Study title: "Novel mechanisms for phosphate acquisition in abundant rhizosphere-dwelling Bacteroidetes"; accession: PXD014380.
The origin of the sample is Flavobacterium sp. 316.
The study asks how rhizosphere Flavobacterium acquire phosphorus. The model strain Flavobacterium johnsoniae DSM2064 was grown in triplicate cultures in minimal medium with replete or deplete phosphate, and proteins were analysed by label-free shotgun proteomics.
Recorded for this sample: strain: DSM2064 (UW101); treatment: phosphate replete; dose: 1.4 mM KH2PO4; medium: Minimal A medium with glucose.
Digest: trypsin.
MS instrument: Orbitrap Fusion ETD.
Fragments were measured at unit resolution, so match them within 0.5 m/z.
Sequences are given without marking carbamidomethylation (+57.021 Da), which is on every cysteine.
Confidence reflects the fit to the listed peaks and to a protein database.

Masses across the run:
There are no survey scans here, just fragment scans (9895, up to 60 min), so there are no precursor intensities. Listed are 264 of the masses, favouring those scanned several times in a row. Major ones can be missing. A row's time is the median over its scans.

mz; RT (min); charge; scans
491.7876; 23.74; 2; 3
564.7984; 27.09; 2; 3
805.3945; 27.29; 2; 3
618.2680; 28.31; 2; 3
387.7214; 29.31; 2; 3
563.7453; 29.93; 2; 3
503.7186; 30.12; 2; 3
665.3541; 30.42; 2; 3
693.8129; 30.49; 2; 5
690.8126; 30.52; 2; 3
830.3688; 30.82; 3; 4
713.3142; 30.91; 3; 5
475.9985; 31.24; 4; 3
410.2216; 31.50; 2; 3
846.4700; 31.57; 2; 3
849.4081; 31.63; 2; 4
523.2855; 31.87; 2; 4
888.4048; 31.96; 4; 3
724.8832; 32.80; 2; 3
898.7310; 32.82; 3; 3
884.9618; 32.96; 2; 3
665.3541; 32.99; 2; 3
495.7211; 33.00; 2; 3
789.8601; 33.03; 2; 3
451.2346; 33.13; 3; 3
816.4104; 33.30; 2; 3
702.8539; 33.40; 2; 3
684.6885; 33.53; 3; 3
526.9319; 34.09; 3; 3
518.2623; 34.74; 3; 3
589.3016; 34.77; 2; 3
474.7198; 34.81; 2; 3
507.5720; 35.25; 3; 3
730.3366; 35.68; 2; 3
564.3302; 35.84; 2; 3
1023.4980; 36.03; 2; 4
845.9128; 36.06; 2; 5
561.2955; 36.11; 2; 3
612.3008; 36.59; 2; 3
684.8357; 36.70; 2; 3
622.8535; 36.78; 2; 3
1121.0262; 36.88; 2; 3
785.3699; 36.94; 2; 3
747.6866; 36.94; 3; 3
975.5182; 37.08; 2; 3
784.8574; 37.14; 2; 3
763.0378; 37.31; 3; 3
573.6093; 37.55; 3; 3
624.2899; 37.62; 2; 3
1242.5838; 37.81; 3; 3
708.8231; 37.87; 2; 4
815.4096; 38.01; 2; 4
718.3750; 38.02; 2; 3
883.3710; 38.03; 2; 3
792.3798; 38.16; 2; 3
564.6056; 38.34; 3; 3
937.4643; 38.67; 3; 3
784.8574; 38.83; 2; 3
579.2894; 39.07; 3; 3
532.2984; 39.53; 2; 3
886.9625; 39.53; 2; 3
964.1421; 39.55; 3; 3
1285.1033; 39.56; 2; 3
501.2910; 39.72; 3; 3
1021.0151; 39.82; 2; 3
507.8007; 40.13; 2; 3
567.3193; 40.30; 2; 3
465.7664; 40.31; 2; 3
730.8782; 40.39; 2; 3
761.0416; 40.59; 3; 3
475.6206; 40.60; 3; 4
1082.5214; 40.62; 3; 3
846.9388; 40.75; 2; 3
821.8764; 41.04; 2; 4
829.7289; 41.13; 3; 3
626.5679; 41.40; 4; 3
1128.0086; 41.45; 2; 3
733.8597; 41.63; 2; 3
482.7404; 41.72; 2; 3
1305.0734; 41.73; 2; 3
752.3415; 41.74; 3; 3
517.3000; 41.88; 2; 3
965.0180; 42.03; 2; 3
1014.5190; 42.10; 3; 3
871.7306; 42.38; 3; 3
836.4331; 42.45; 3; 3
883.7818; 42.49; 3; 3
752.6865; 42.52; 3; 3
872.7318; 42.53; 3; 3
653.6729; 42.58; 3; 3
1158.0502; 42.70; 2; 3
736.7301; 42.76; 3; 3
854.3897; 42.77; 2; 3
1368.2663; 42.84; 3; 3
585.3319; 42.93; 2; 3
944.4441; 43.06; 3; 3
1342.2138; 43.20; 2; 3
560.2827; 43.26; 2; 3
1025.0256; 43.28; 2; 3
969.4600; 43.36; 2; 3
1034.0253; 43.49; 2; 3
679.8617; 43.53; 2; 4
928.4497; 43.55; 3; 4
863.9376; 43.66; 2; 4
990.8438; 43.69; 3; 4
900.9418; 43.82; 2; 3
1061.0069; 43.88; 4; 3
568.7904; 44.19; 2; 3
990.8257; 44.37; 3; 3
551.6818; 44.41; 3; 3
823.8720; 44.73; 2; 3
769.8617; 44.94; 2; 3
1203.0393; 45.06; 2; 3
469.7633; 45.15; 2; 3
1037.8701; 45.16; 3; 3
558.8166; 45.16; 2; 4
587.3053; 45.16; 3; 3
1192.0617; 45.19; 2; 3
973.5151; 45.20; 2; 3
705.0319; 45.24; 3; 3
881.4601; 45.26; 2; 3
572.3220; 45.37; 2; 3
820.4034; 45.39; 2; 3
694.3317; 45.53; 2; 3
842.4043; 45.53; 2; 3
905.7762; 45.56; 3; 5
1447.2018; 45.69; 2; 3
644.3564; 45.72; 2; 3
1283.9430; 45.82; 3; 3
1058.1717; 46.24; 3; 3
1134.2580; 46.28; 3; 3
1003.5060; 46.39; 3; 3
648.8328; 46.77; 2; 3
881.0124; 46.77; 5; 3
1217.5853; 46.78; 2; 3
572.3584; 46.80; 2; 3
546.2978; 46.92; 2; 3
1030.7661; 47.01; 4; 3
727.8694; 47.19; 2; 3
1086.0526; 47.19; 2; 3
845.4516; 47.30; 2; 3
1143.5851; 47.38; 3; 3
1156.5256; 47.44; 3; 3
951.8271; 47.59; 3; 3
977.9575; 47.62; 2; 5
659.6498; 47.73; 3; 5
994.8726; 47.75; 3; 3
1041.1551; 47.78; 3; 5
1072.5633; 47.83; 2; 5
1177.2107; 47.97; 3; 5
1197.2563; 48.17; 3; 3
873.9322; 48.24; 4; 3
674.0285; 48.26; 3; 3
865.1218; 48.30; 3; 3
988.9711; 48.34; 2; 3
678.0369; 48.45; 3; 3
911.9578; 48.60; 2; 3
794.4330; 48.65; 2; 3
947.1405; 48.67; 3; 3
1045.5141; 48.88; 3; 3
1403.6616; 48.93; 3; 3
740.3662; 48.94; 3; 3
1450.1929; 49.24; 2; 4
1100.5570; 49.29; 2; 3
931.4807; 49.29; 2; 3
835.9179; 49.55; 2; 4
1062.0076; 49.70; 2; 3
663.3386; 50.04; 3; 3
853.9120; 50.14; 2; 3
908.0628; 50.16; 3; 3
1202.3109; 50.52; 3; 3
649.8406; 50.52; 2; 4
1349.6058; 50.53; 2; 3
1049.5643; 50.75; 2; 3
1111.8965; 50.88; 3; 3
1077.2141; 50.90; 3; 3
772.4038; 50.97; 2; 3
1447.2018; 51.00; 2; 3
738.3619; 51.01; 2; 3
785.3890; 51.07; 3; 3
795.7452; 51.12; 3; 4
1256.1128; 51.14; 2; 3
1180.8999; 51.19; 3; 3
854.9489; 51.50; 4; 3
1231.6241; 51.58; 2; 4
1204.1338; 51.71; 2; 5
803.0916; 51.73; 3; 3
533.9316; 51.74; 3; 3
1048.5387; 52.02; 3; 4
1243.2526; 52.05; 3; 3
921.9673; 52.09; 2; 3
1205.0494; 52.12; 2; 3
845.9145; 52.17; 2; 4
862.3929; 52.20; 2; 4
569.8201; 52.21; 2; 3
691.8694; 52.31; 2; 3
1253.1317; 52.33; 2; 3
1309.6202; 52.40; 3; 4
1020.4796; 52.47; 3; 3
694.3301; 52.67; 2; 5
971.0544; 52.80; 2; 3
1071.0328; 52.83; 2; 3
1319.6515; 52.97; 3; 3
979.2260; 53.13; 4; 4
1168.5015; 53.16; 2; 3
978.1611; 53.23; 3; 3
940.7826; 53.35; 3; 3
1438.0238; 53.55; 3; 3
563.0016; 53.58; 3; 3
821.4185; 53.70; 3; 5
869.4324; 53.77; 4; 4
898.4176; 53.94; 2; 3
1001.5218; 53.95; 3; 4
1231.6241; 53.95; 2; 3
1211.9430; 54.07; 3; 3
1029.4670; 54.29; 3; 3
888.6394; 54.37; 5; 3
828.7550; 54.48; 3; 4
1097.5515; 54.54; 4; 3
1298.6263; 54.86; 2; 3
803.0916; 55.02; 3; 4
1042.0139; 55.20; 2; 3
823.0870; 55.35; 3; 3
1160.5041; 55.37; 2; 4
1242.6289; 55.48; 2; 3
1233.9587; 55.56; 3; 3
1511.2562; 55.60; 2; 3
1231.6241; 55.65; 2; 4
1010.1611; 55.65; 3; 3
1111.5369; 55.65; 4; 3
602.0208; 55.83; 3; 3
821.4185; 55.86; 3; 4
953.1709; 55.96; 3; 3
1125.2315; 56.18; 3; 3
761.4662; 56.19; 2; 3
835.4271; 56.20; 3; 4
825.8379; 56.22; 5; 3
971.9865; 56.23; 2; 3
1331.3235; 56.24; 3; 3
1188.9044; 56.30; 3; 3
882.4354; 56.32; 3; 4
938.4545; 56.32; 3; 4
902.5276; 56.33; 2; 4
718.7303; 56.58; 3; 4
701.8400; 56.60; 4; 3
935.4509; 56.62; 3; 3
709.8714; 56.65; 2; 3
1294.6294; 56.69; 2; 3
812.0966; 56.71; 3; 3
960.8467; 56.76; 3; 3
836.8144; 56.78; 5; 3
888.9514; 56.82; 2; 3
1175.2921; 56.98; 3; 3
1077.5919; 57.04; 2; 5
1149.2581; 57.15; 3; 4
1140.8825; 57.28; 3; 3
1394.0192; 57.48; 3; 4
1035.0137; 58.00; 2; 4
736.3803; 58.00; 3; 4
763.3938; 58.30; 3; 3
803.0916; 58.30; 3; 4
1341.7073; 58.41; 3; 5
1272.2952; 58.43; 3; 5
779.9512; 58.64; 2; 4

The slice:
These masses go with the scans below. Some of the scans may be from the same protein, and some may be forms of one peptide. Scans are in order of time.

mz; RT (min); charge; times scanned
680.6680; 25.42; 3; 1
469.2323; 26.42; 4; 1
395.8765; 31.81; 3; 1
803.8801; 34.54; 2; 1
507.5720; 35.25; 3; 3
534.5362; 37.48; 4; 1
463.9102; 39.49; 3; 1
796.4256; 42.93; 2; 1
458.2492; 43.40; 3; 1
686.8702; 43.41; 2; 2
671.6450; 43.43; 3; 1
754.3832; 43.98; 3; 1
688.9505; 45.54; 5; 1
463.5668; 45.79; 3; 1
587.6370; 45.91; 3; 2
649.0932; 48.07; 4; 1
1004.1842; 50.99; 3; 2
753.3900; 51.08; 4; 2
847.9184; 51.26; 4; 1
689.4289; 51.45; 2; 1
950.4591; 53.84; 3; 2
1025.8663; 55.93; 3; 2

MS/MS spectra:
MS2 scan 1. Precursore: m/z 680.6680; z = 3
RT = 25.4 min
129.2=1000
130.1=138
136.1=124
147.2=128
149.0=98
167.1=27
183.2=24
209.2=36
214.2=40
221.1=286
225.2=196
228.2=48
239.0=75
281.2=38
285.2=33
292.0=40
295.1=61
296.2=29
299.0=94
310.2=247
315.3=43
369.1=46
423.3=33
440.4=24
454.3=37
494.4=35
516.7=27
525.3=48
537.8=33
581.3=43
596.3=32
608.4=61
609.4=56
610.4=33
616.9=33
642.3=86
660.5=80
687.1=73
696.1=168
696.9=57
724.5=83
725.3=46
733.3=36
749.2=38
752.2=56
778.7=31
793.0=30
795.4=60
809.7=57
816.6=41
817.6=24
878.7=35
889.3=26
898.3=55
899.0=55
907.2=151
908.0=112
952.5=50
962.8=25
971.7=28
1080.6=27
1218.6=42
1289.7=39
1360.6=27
Matched peaks: [(129.2, "y1-18"), (136.1, "Y immonium"), (147.2, "y1"), (228.2, "b2"), (285.2, "b3"), (310.2, "y2"), (423.3, "y3"), (494.4, "y4"), (608.4, "y5"), (724.5, "a8"), (749.2, "y13(2+)"), (809.7, "b16(2+)"), (878.7, "y16(2+)"), (907.2, "y17(2+)"), (952.5, "y8"), (1080.6, "y9")]
Peptide: VKGTASHAAHQNDDNALYK
Match confidence: firm
Protein: Succinyl-diaminopimelate desuccinylase (dapE, A0AAC9GLL2, Flavobacterium anhuiense)

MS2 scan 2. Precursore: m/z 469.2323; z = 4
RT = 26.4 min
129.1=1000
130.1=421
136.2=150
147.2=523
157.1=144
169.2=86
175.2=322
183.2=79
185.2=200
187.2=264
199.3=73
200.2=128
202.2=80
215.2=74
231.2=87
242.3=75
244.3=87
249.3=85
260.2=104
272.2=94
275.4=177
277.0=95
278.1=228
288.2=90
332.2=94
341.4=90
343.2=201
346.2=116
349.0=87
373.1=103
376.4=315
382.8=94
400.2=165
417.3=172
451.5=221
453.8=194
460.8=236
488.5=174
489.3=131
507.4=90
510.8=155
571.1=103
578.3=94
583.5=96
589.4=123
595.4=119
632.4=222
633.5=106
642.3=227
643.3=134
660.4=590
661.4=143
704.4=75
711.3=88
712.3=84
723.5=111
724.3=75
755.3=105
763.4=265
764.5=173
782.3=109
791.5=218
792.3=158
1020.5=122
Matched peaks: [(129.1, "y1-18"), (147.2, "y1"), (231.2, "b2-18"), (275.4, "y2"), (278.1, "a3"), (288.2, "b3-18"), (346.2, "y3"), (417.3, "y4"), (453.8, "y9(2+)"), (488.5, "y5"), (510.8, "y11(2+)"), (571.1, "b6"), (589.4, "y6"), (642.3, "b7"), (704.4, "y7"), (755.3, "b8"), (1020.5, "y11")]
Peptide: TM(ox)GHAGAIVGGSDDTAAAKK
Match confidence: firm
Protein: Succinate--CoA ligase [ADP-forming] subunit alpha (sucD, A0A444VYA6, Flavobacterium anhuiense)

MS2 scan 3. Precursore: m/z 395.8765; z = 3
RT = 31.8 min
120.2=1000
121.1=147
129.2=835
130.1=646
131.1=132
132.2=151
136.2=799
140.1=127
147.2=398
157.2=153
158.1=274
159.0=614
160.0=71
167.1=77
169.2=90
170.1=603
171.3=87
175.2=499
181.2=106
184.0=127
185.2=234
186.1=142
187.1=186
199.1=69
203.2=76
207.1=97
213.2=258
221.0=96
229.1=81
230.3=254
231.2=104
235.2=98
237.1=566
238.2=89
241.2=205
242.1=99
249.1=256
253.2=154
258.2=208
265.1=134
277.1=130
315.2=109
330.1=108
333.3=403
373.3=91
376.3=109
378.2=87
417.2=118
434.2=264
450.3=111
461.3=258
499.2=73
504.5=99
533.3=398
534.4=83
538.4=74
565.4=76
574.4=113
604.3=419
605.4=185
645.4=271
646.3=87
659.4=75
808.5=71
Matched peaks: [(120.2, "F immonium"), (129.2, "y1-18"), (136.2, "Y immonium"), (147.2, "y1"), (167.1, "y3(2+)"), (249.1, "a2"), (258.2, "y2-18"), (277.1, "b2"), (333.3, "y3"), (378.2, "b3"), (461.3, "y4"), (574.4, "y5"), (645.4, "y6"), (646.3, "y6+i"), (808.5, "y7")]
Peptide: FETYAIKGEK
Match confidence: firm
Protein: Aspartate 1-decarboxylase (panD, A0A1G5CD03, Flavobacterium anhuiense)

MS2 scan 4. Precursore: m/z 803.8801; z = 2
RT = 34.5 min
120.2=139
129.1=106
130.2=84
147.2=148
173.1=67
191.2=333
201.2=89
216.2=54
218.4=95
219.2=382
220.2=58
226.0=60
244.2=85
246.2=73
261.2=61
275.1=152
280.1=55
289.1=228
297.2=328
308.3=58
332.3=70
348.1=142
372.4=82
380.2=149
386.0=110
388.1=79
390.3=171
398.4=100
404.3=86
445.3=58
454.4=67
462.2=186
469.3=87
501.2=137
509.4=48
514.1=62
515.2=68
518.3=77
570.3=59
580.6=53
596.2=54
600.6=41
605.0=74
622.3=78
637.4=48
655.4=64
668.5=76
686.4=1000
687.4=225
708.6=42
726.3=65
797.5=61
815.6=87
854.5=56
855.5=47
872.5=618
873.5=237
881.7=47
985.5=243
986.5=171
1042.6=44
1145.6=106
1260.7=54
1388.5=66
Matched peaks: -
Peptide: none found

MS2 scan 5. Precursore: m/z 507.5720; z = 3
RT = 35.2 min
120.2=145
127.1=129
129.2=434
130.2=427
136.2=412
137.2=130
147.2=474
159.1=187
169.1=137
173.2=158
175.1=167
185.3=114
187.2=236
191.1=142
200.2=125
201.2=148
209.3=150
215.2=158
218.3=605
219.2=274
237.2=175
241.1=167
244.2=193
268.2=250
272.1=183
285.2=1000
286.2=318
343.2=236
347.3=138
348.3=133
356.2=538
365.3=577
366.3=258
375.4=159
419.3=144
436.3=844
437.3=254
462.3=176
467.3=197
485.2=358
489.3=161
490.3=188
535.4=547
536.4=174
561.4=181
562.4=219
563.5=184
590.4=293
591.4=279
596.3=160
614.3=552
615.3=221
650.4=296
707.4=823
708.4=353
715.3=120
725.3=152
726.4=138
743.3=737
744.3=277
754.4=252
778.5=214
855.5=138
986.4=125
Matched peaks: [(120.2, "F immonium"), (129.2, "y1-18"), (147.2, "y1"), (200.2, "y2-18"), (201.2, "y2-17"), (218.3, "y2"), (285.2, "b2"), (347.3, "y3-18"), (356.2, "b3"), (365.3, "y3"), (436.3, "y4"), (437.3, "y4+i"), (467.3, "b4-18"), (485.2, "b4"), (535.4, "y5"), (536.4, "y5+i"), (596.3, "b5-18"), (614.3, "b5"), (615.3, "b5+i"), (650.4, "y6"), (707.4, "y7"), (708.4, "y7+i"), (715.3, "a6"), (725.3, "b6-18"), (743.3, "b6"), (744.3, "b6+i"), (778.5, "y8"), (986.4, "b9")]
Peptide: FHAEEEAGDVAFAK
Match confidence: firm
Protein: Phosphoglycerate kinase (pgk, A0AAC9CYZ8, Flavobacterium anhuiense)

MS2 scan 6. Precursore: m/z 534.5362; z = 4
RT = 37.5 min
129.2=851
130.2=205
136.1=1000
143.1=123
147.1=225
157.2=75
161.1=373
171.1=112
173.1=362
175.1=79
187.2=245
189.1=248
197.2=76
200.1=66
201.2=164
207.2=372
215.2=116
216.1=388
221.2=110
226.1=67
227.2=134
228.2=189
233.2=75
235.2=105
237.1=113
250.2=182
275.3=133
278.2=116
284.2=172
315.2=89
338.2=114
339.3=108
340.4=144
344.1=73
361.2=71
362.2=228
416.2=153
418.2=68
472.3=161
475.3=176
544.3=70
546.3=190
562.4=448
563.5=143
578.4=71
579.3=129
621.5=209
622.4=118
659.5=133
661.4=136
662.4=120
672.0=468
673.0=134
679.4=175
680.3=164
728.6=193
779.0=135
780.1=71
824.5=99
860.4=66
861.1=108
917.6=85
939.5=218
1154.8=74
Matched peaks: -
Peptide: unassigned

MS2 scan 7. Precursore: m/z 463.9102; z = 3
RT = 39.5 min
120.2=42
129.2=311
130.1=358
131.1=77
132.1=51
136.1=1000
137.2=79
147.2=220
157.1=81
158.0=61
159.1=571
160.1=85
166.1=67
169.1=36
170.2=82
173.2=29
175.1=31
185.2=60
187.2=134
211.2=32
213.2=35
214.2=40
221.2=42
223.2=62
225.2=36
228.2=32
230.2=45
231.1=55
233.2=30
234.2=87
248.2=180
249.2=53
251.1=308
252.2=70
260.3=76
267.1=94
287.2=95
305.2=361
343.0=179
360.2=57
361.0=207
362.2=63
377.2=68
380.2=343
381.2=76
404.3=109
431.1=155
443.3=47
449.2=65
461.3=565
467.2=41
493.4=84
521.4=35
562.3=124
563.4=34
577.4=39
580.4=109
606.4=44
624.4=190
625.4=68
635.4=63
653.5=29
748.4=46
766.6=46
Matched peaks: [(129.2, "y1-18"), (130.1, "y1-17"), (136.1, "Y immonium"), (147.2, "y1"), (159.1, "W immonium"), (223.2, "a2"), (230.2, "y2-18"), (233.2, "b2-18"), (234.2, "b2-17"), (248.2, "y2"), (251.1, "b2"), (287.2, "y3-18"), (305.2, "y3"), (404.3, "y4"), (443.3, "y5-18"), (449.2, "y8(2+)"), (461.3, "y5"), (493.4, "b4"), (562.3, "b5-18"), (563.4, "b5-18+i"), (580.4, "b5"), (606.4, "y6-18"), (624.4, "y6"), (625.4, "y6+i"), (748.4, "b6-18")]
Peptide: LHE(me)VSWYGVGTK
Match confidence: tentative
Protein: Leucine-rich repeat-containing protein (NU08_4541, A0A444VS38, Flavobacterium anhuiense), if the peptide is right

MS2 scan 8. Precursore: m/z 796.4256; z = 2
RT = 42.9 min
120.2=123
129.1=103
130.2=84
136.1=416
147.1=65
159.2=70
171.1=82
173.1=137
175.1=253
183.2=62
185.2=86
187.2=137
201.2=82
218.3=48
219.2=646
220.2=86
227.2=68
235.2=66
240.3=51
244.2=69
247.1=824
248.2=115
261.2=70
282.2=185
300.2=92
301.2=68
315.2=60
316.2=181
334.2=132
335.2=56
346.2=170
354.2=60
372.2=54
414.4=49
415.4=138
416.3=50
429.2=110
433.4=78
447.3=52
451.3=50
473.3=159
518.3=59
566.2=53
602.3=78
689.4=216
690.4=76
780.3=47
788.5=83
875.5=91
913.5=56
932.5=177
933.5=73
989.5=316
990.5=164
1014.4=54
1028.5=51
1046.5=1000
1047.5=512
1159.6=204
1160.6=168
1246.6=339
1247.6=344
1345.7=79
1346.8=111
Matched peaks: [(120.2, "F immonium"), (175.1, "y1"), (219.2, "a2"), (247.1, "b2"), (346.2, "b3"), (416.3, "y4"), (429.2, "y9-18(2+)"), (433.4, "b4"), (473.3, "y5"), (518.3, "a5"), (602.3, "y6"), (689.4, "y7"), (690.4, "y7+i"), (788.5, "y8"), (875.5, "y9"), (932.5, "y10"), (933.5, "y10+i"), (989.5, "y11"), (1028.5, "y12-18"), (1046.5, "y12"), (1047.5, "y12+i"), (1159.6, "y13"), (1160.6, "y13+i"), (1246.6, "y14"), (1345.7, "y15")]
Peptide: VFVSLGGGSVSEGGAIR
Match confidence: firm
Protein: chitinase (NU08_3367, A0A444VW43, Flavobacterium anhuiense)

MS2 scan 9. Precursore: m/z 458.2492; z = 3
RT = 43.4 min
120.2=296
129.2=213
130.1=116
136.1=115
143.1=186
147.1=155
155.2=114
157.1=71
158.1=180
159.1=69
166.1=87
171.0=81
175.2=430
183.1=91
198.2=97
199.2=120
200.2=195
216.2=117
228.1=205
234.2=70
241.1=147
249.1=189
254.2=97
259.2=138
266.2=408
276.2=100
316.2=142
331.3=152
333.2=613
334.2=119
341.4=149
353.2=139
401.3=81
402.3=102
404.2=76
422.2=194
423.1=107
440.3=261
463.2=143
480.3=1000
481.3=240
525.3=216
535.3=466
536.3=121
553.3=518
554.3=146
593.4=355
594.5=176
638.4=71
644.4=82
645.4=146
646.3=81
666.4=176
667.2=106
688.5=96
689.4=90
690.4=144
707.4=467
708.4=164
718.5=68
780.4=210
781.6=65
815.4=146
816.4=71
Matched peaks: [(120.2, "F immonium"), (157.1, "y1-18"), (158.1, "y1-17"), (175.2, "y1"), (249.1, "b2-17"), (259.2, "y2-17"), (266.2, "b2"), (276.2, "y2"), (316.2, "y3-17"), (333.2, "y3"), (353.2, "b3"), (422.2, "b4-18"), (440.3, "b4"), (480.3, "y4"), (481.3, "y4+i"), (525.3, "a5"), (535.3, "b5-18"), (553.3, "b5"), (593.4, "y5"), (594.5, "y5+i"), (638.4, "a6"), (666.4, "b6"), (690.4, "y6-17"), (707.4, "y6"), (708.4, "y6+i"), (780.4, "b7"), (781.6, "b7+i")]
Peptide: HQSSLINLFGTR
Match confidence: firm
Protein: Ferric enterobactin receptor (pfeA_1, A0AAC9GGN3, Flavobacterium anhuiense)

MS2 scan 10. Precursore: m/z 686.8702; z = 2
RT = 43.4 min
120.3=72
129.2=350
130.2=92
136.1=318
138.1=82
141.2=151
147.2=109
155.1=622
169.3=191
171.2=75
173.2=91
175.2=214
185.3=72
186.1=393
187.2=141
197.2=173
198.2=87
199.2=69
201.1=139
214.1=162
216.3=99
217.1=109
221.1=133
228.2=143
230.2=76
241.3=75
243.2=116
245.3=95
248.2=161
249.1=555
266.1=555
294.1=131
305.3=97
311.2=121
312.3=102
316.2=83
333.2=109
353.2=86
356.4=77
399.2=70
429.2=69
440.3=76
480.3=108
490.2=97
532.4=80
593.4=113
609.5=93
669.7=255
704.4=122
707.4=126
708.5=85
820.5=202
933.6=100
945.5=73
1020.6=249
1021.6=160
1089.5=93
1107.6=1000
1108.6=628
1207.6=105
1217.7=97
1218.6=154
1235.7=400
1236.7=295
The same neutral mass as scan 9, in a different charge state and at about the same time. Shared peaks include that scan's b2, b3, b4, y1, y3, y4, y5 and y6.
Matched peaks: [(175.2, "y1"), (249.1, "b2-17"), (266.1, "b2"), (316.2, "y3-17"), (333.2, "y3"), (353.2, "b3"), (440.3, "b4"), (480.3, "y4"), (593.4, "y5"), (609.5, "y11-18(2+)"), (707.4, "y6"), (820.5, "y7"), (933.6, "y8"), (1020.6, "y9"), (1021.6, "y9+i"), (1107.6, "y10"), (1108.6, "y10+i"), (1218.6, "y11-17"), (1235.7, "y11"), (1236.7, "y11+i")]
Peptide: HQSSLINLFGTR
Match confidence: firm
Protein: Ferric enterobactin receptor (pfeA_1, A0AAC9GGN3, Flavobacterium anhuiense)

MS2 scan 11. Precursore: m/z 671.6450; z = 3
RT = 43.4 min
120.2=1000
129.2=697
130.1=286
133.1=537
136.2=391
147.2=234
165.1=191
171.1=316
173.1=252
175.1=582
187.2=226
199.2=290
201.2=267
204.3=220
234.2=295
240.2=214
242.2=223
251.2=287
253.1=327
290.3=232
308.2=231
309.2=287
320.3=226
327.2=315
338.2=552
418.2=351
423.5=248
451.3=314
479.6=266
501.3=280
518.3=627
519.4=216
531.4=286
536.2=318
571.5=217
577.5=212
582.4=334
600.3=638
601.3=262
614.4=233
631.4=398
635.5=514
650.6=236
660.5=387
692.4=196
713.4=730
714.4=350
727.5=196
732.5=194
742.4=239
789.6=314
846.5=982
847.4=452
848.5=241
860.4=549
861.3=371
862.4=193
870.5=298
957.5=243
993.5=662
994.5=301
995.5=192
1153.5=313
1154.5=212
Matched peaks: [(120.2, "F immonium"), (175.1, "y1"), (251.2, "b4(2+)"), (253.1, "b2"), (290.3, "y2"), (418.2, "y3"), (501.3, "b4"), (531.4, "y4"), (577.5, "y9(2+)"), (600.3, "b5"), (601.3, "b5+i"), (660.5, "y5"), (713.4, "b6"), (714.4, "b6+i"), (846.5, "y7"), (847.4, "y7+i"), (860.4, "b7"), (861.3, "b7+i"), (993.5, "y8"), (994.5, "y8+i"), (1153.5, "y9"), (1154.5, "y9+i")]
Peptide: HDM(ox)TVIFCFGEELKDR
Match confidence: firm
Protein: Triosephosphate isomerase (tpiA, A0ABY0LFS2, Flavobacterium anhuiense)

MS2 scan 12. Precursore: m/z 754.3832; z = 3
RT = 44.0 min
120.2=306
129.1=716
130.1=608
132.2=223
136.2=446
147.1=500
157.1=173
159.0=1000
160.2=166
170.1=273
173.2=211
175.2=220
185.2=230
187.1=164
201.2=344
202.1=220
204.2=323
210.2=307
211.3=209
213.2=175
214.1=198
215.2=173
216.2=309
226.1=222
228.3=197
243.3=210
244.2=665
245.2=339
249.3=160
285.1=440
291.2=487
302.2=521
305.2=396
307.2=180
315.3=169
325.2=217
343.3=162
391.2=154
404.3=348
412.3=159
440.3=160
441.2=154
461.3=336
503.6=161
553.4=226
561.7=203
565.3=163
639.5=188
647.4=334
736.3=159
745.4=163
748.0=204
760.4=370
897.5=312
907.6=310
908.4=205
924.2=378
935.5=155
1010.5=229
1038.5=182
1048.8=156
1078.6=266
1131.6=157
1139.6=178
Matched peaks: [(129.1, "y1-18"), (136.2, "Y immonium"), (147.1, "y1"), (159.0, "W immonium"), (302.2, "b2"), (305.2, "y3"), (404.3, "y4"), (461.3, "y5"), (897.5, "y8"), (924.2, "y16(2+)"), (1038.5, "y18(2+)"), (1139.6, "y10")]
Peptide: WDISQNKLHE(me)VSWYGVGTK
Match confidence: fair
Protein: Leucine-rich repeat-containing protein (NU08_4541, A0A444VS38, Flavobacterium anhuiense), if the peptide is right

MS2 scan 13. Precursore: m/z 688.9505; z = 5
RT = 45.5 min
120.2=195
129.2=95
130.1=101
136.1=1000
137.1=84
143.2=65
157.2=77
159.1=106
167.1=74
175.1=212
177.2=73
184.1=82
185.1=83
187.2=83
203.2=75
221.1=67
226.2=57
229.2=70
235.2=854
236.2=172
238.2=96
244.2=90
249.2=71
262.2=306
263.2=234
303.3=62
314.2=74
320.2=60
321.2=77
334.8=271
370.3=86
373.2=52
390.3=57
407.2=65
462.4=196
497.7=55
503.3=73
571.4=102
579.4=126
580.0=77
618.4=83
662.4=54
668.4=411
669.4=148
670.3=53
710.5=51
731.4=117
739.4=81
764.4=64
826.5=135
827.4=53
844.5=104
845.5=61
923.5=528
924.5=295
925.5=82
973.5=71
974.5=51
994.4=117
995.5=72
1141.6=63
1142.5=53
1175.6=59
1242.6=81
Matched peaks: -
Peptide: unidentified

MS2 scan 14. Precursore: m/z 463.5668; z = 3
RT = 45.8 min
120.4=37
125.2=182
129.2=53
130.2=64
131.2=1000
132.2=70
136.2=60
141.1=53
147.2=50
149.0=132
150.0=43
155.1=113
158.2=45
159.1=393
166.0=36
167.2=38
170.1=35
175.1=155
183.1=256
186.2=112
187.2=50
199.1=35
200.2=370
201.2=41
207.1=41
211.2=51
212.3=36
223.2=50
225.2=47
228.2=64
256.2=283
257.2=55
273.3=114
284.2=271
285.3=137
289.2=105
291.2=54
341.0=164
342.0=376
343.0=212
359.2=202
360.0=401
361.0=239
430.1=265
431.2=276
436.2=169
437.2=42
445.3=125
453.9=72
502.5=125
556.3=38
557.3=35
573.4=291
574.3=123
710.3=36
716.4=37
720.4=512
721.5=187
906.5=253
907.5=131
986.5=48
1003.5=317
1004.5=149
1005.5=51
Matched peaks: [(131.2, "a2"), (141.1, "b2-18"), (158.2, "y1-17"), (175.1, "y1"), (256.2, "b3-17"), (273.3, "b3"), (289.2, "y2"), (436.2, "y3"), (437.2, "y3+i"), (453.9, "y6(2+)"), (502.5, "y7(2+)"), (556.3, "y4-17"), (573.4, "y4"), (574.3, "y4+i"), (720.4, "y5"), (721.5, "y5+i"), (906.5, "y6"), (907.5, "y6+i"), (986.5, "y7-17"), (1003.5, "y7"), (1004.5, "y7+i")]
Peptide: SANLPWFHFNR
Match confidence: firm
Protein: RagB/SusD domain protein (NU08_3361, A0A444VVA3, Flavobacterium anhuiense)

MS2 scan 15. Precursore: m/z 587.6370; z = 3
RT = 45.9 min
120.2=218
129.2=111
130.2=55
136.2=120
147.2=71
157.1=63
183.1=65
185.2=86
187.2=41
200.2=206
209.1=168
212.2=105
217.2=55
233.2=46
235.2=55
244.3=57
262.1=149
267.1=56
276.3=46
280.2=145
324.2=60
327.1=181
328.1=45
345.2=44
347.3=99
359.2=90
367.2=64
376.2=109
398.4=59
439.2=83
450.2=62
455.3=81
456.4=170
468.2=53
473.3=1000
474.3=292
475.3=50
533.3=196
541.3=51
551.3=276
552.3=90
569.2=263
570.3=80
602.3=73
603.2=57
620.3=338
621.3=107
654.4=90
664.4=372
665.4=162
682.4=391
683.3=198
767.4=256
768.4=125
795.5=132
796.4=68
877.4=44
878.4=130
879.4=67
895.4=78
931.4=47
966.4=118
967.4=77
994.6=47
Matched peaks: [(120.2, "F immonium"), (129.2, "y1-18"), (147.2, "y1"), (209.1, "b2"), (262.1, "y2"), (280.2, "b3"), (359.2, "y3-17"), (367.2, "b4"), (376.2, "y3"), (398.4, "b8(2+)"), (450.2, "b5-18"), (455.3, "y4-18"), (468.2, "b5"), (473.3, "y4"), (474.3, "y4+i"), (541.3, "a6"), (551.3, "b6-18"), (552.3, "b6-18+i"), (569.2, "b6"), (570.3, "b6+i"), (602.3, "y5-18"), (620.3, "y5"), (621.3, "y5+i"), (654.4, "a7"), (664.4, "b7-18"), (665.4, "b7-18+i"), (682.4, "b7"), (683.3, "b7+i"), (767.4, "y6"), (768.4, "y6+i"), (795.5, "b8"), (796.4, "b8+i"), (877.4, "y7-18"), (878.4, "y7-17"), (879.4, "y7-17+i"), (895.4, "y7"), (966.4, "y8"), (967.4, "y8+i"), (994.6, "b10")]
Peptide: AHASTTIIAQFFPNDK
Match confidence: good
Protein: Phosphoglycerate kinase (pgk, A0AAC9CYZ8, Flavobacterium anhuiense)

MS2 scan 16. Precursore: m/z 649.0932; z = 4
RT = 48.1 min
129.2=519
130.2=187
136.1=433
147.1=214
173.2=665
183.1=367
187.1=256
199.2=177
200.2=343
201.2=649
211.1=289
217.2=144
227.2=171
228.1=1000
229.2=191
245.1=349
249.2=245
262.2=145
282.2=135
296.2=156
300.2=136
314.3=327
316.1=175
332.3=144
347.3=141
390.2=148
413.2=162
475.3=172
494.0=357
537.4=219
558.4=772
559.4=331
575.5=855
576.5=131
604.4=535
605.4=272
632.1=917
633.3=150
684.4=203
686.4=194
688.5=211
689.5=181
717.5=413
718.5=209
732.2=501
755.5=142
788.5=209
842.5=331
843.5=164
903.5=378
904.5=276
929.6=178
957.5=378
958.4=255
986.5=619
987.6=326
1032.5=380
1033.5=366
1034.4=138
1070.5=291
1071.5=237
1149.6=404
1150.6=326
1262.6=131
Matched peaks: [(129.2, "y1-18"), (136.1, "Y immonium"), (147.1, "y1"), (183.1, "b2-17"), (200.2, "b2"), (201.2, "y2-17"), (314.3, "y3-18"), (332.3, "y3"), (347.3, "b3"), (475.3, "b5"), (494.0, "y10(2+)"), (558.4, "y5"), (559.4, "y5+i"), (575.5, "y11(2+)"), (604.4, "b6"), (605.4, "b6+i"), (632.1, "y12(2+)"), (686.4, "y6"), (688.5, "y13(2+)"), (717.5, "b7"), (718.5, "b7+i"), (732.2, "y14(2+)"), (788.5, "b8"), (903.5, "b9 or y17(2+)"), (929.6, "y9"), (986.5, "y10"), (987.6, "y10+i"), (1032.5, "b10"), (1149.6, "y11"), (1150.6, "y11+i"), (1262.6, "y12")]
Peptide: KAFGAEIADEVSILYGGSVKPENAK
Match confidence: firm
Protein: a variant or close relative of Triosephosphate isomerase (tpiA, A0ABY0LFS2, Flavobacterium anhuiense)

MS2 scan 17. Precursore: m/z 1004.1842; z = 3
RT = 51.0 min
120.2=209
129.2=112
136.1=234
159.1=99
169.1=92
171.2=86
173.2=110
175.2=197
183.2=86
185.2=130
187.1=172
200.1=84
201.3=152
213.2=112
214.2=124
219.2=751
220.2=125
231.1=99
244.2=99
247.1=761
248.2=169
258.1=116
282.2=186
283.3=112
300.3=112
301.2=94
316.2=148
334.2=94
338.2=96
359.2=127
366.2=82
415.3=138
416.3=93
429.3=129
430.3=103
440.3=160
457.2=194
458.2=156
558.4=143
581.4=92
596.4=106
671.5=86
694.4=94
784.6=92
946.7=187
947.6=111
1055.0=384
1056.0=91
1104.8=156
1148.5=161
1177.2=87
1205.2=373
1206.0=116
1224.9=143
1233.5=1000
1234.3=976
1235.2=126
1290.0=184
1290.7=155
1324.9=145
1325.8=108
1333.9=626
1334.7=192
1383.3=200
Matched peaks: [(120.2, "F immonium"), (136.1, "Y immonium"), (175.2, "y1"), (219.2, "a2"), (247.1, "b2"), (415.3, "b4-18"), (440.3, "y4-17"), (457.2, "y4"), (558.4, "y5"), (671.5, "y6"), (784.6, "y7 or y22(3+)"), (946.7, "y17(2+)"), (1055.0, "y19(2+)"), (1233.5, "y24(2+) or b14"), (1290.0, "y25(2+)")]
Peptide: VFVSLGGGSVSEGGAIRDNYFNLITPANR
Match confidence: good
Protein: chitinase (NU08_3367, A0A444VW43, Flavobacterium anhuiense)

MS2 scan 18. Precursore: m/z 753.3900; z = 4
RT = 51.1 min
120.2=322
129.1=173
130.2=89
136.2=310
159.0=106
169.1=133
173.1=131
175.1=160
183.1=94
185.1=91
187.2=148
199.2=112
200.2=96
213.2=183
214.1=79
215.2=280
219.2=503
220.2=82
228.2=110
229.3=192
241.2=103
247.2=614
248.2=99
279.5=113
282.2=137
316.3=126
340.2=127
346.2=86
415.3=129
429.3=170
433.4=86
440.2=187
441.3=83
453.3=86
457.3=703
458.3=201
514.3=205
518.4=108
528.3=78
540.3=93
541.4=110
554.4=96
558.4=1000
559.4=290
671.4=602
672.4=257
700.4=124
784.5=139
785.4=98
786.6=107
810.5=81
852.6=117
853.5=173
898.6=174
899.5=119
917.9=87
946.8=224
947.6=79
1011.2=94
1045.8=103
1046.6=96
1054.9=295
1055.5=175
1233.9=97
The same neutral mass as scan 17, at another charge and at about the same time. Recurring here: scan 17's b2, y1, y4, y5, y6, y17(2+) and y19(2+).
Matched peaks: [(120.2, "F immonium"), (136.2, "Y immonium"), (175.1, "y1"), (219.2, "a2"), (247.2, "b2"), (346.2, "b3"), (415.3, "b4-18"), (433.4, "b4"), (440.2, "y4-17"), (457.3, "y4"), (458.3, "y4+i"), (518.4, "a5"), (528.3, "b5-18"), (540.3, "y5-18"), (558.4, "y5"), (559.4, "y5+i"), (671.4, "y6"), (672.4, "y6+i"), (700.4, "b16-18(2+) or b8-17"), (784.5, "y7"), (898.6, "y8"), (899.5, "y8+i"), (917.9, "y16(2+)"), (946.8, "y17(2+)"), (1011.2, "y18(2+)"), (1054.9, "y19(2+)")]
Peptide: VFVSLGGGSVSEGGAIRDNYFNLITPANR
Match confidence: firm
Protein: chitinase (NU08_3367, A0A444VW43, Flavobacterium anhuiense)

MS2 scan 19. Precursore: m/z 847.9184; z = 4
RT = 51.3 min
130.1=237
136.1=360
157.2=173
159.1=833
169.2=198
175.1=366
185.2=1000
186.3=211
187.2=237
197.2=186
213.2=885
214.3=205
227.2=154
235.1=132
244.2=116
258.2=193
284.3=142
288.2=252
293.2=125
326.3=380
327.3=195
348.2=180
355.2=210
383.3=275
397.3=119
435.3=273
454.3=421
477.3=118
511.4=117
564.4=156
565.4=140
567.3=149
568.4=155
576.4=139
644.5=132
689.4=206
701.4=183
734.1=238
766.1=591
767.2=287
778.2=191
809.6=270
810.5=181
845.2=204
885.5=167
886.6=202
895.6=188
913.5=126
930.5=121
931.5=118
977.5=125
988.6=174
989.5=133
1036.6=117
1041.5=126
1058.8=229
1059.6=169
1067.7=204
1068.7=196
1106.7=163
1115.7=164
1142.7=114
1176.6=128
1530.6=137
Matched peaks: [(136.1, "Y immonium"), (157.2, "y1-18"), (159.1, "W immonium"), (175.1, "y1"), (185.2, "a2"), (213.2, "b2"), (288.2, "y2"), (326.3, "b3"), (397.3, "b4"), (435.3, "y3"), (564.4, "y4"), (689.4, "b6"), (701.4, "y5"), (766.1, "y12(2+)"), (809.6, "y13(2+)"), (845.2, "y14(2+)"), (885.5, "b8"), (886.6, "b17(2+) or y15-18(2+)"), (895.6, "y15(2+)"), (977.5, "y7"), (988.6, "y17(2+)"), (1067.7, "y19(2+)"), (1142.7, "b10"), (1176.6, "y9"), (1530.6, "y12")]
Peptide: IVLAYEPVWAIGTGETASPEQAQEM(ox)HEFIR
Match confidence: firm
Protein: Triosephosphate isomerase (tpiA, A0ABY0LFS2, Flavobacterium anhuiense)

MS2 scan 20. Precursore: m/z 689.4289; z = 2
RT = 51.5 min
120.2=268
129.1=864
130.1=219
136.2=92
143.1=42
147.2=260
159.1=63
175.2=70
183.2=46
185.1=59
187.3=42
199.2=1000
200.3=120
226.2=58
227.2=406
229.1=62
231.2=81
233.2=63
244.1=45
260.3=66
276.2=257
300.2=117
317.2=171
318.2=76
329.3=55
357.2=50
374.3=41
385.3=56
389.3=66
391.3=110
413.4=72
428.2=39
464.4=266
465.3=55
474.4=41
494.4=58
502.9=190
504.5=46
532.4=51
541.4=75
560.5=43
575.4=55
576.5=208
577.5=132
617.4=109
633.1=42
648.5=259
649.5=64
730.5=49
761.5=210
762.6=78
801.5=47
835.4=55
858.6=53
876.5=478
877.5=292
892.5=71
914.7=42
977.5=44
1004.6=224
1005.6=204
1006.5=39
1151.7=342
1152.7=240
Matched peaks: [(120.2, "F immonium"), (129.1, "y1-18"), (147.2, "y1"), (199.2, "a2"), (227.2, "b2"), (260.3, "y2"), (300.2, "y3-17"), (317.2, "y3"), (374.3, "b3"), (464.4, "y4"), (465.3, "y4+i"), (474.4, "a4"), (502.9, "y9(2+)"), (576.5, "y10(2+)"), (617.4, "b5"), (648.5, "y6"), (649.5, "y6+i"), (730.5, "b6"), (761.5, "y7"), (762.6, "y7+i"), (801.5, "b7"), (858.6, "y8-18"), (876.5, "y8"), (877.5, "y8+i"), (914.7, "b8"), (1004.6, "y9"), (1151.7, "y10"), (1152.7, "y10+i")]
Peptide: LIFKDIALFGIK
Match confidence: firm
Protein: Leucine-rich repeat-containing protein (NU08_4541, A0A444VS38, Flavobacterium anhuiense)

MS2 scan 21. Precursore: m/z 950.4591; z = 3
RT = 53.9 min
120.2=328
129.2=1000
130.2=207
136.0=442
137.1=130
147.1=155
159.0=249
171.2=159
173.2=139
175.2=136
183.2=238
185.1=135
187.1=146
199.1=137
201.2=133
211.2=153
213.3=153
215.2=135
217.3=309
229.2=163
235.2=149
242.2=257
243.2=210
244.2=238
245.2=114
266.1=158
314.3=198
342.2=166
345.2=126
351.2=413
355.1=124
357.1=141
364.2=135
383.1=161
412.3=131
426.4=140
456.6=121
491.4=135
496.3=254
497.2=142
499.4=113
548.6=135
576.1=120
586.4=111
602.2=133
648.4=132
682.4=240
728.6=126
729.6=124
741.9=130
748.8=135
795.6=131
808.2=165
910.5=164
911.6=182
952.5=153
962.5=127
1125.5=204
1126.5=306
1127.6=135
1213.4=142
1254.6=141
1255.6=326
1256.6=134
Matched peaks: -
Peptide: unknown

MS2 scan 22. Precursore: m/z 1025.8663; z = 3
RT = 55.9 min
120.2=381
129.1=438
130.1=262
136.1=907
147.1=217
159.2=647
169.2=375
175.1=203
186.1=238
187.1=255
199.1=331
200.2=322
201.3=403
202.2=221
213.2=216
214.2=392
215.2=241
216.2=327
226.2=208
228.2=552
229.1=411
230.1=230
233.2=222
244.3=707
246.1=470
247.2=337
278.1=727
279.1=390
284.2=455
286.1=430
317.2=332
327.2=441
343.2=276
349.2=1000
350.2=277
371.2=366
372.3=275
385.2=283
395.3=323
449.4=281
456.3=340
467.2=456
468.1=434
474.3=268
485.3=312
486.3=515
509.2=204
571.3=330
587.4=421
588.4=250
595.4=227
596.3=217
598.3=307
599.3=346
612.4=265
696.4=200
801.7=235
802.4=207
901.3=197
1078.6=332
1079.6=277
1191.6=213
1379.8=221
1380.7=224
Matched peaks: [(129.1, "y1-18"), (136.1, "Y immonium"), (147.1, "y1"), (159.2, "a2"), (187.1, "b2"), (226.2, "y2-18"), (244.3, "y2"), (587.4, "y5"), (801.7, "y7"), (802.4, "y14-17(2+) or y14-18(2+)"), (901.3, "b9"), (1078.6, "y9"), (1079.6, "y9+i"), (1191.6, "y10"), (1379.8, "y12"), (1380.7, "y12+i")]
Peptide: EGDSNLDGIVNILDIQSTLNYTLSQKPK
Match confidence: good
Protein: Leucine-rich repeat-containing protein (NU08_4541, A0A444VS38, Flavobacterium anhuiense)

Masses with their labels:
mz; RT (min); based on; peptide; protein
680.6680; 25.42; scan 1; VKGTASHAAHQNDDNALYK; dapE
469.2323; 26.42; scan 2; TM(ox)GHAGAIVGGSDDTAAAKK; sucD
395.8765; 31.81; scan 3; FETYAIKGEK; panD
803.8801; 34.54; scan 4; unlabelled; -
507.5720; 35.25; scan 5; FHAEEEAGDVAFAK; pgk
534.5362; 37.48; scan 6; unlabelled; -
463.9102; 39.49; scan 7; LHE(me)VSWYGVGTK (only a guess); Leucine-rich repeat-containing protein (A0A444VS38), if the peptide is right
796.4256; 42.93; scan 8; VFVSLGGGSVSEGGAIR; chitinase (A0A444VW43)
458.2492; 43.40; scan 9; HQSSLINLFGTR; Ferric enterobactin receptor (A0AAC9GGN3)
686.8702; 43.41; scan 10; HQSSLINLFGTR; Ferric enterobactin receptor (A0AAC9GGN3)
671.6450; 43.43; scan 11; HDM(ox)TVIFCFGEELKDR; tpiA
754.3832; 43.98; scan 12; WDISQNKLHE(me)VSWYGVGTK (uncertain); Leucine-rich repeat-containing protein (A0A444VS38), if the peptide is right
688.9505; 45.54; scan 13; unlabelled; -
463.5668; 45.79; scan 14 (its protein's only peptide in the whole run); SANLPWFHFNR; RagB/SusD domain protein (A0A444VVA3) (rests on one peptide)
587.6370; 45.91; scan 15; AHASTTIIAQFFPNDK; pgk
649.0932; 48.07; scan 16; KAFGAEIADEVSILYGGSVKPENAK; a variant or close relative of tpiA
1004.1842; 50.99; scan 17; VFVSLGGGSVSEGGAIRDNYFNLITPANR; chitinase (A0A444VW43)
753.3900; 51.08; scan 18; VFVSLGGGSVSEGGAIRDNYFNLITPANR; chitinase (A0A444VW43)
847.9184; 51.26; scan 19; IVLAYEPVWAIGTGETASPEQAQEM(ox)HEFIR; tpiA
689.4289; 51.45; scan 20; LIFKDIALFGIK; Leucine-rich repeat-containing protein (A0A444VS38)
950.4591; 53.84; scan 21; unlabelled; -
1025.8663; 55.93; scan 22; EGDSNLDGIVNILDIQSTLNYTLSQKPK; Leucine-rich repeat-containing protein (A0A444VS38)

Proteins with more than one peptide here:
- Scans 5 and 15: 2 peptides of Phosphoglycerate kinase (pgk, A0AAC9CYZ8, Flavobacterium anhuiense). These scans cover residues 117-130 and 150-165 of its 395 residues.
- Scans 8, 17 and 18: 2 peptides of chitinase (NU08_3367, A0A444VW43, Flavobacterium anhuiense). These scans cover residues 88-116 of its 541 residues.
- Scans 11, 16 and 19: 3 peptides of Triosephosphate isomerase (tpiA, A0ABY0LFS2, Flavobacterium anhuiense) or of its close relatives.
- Scans 20 and 22: 2 peptides of Leucine-rich repeat-containing protein (NU08_4541, A0A444VS38, Flavobacterium anhuiense). These scans cover residues 1521-1532 and 2049-2076 of its 2323 residues. Scans 7 and 12 may belong here too.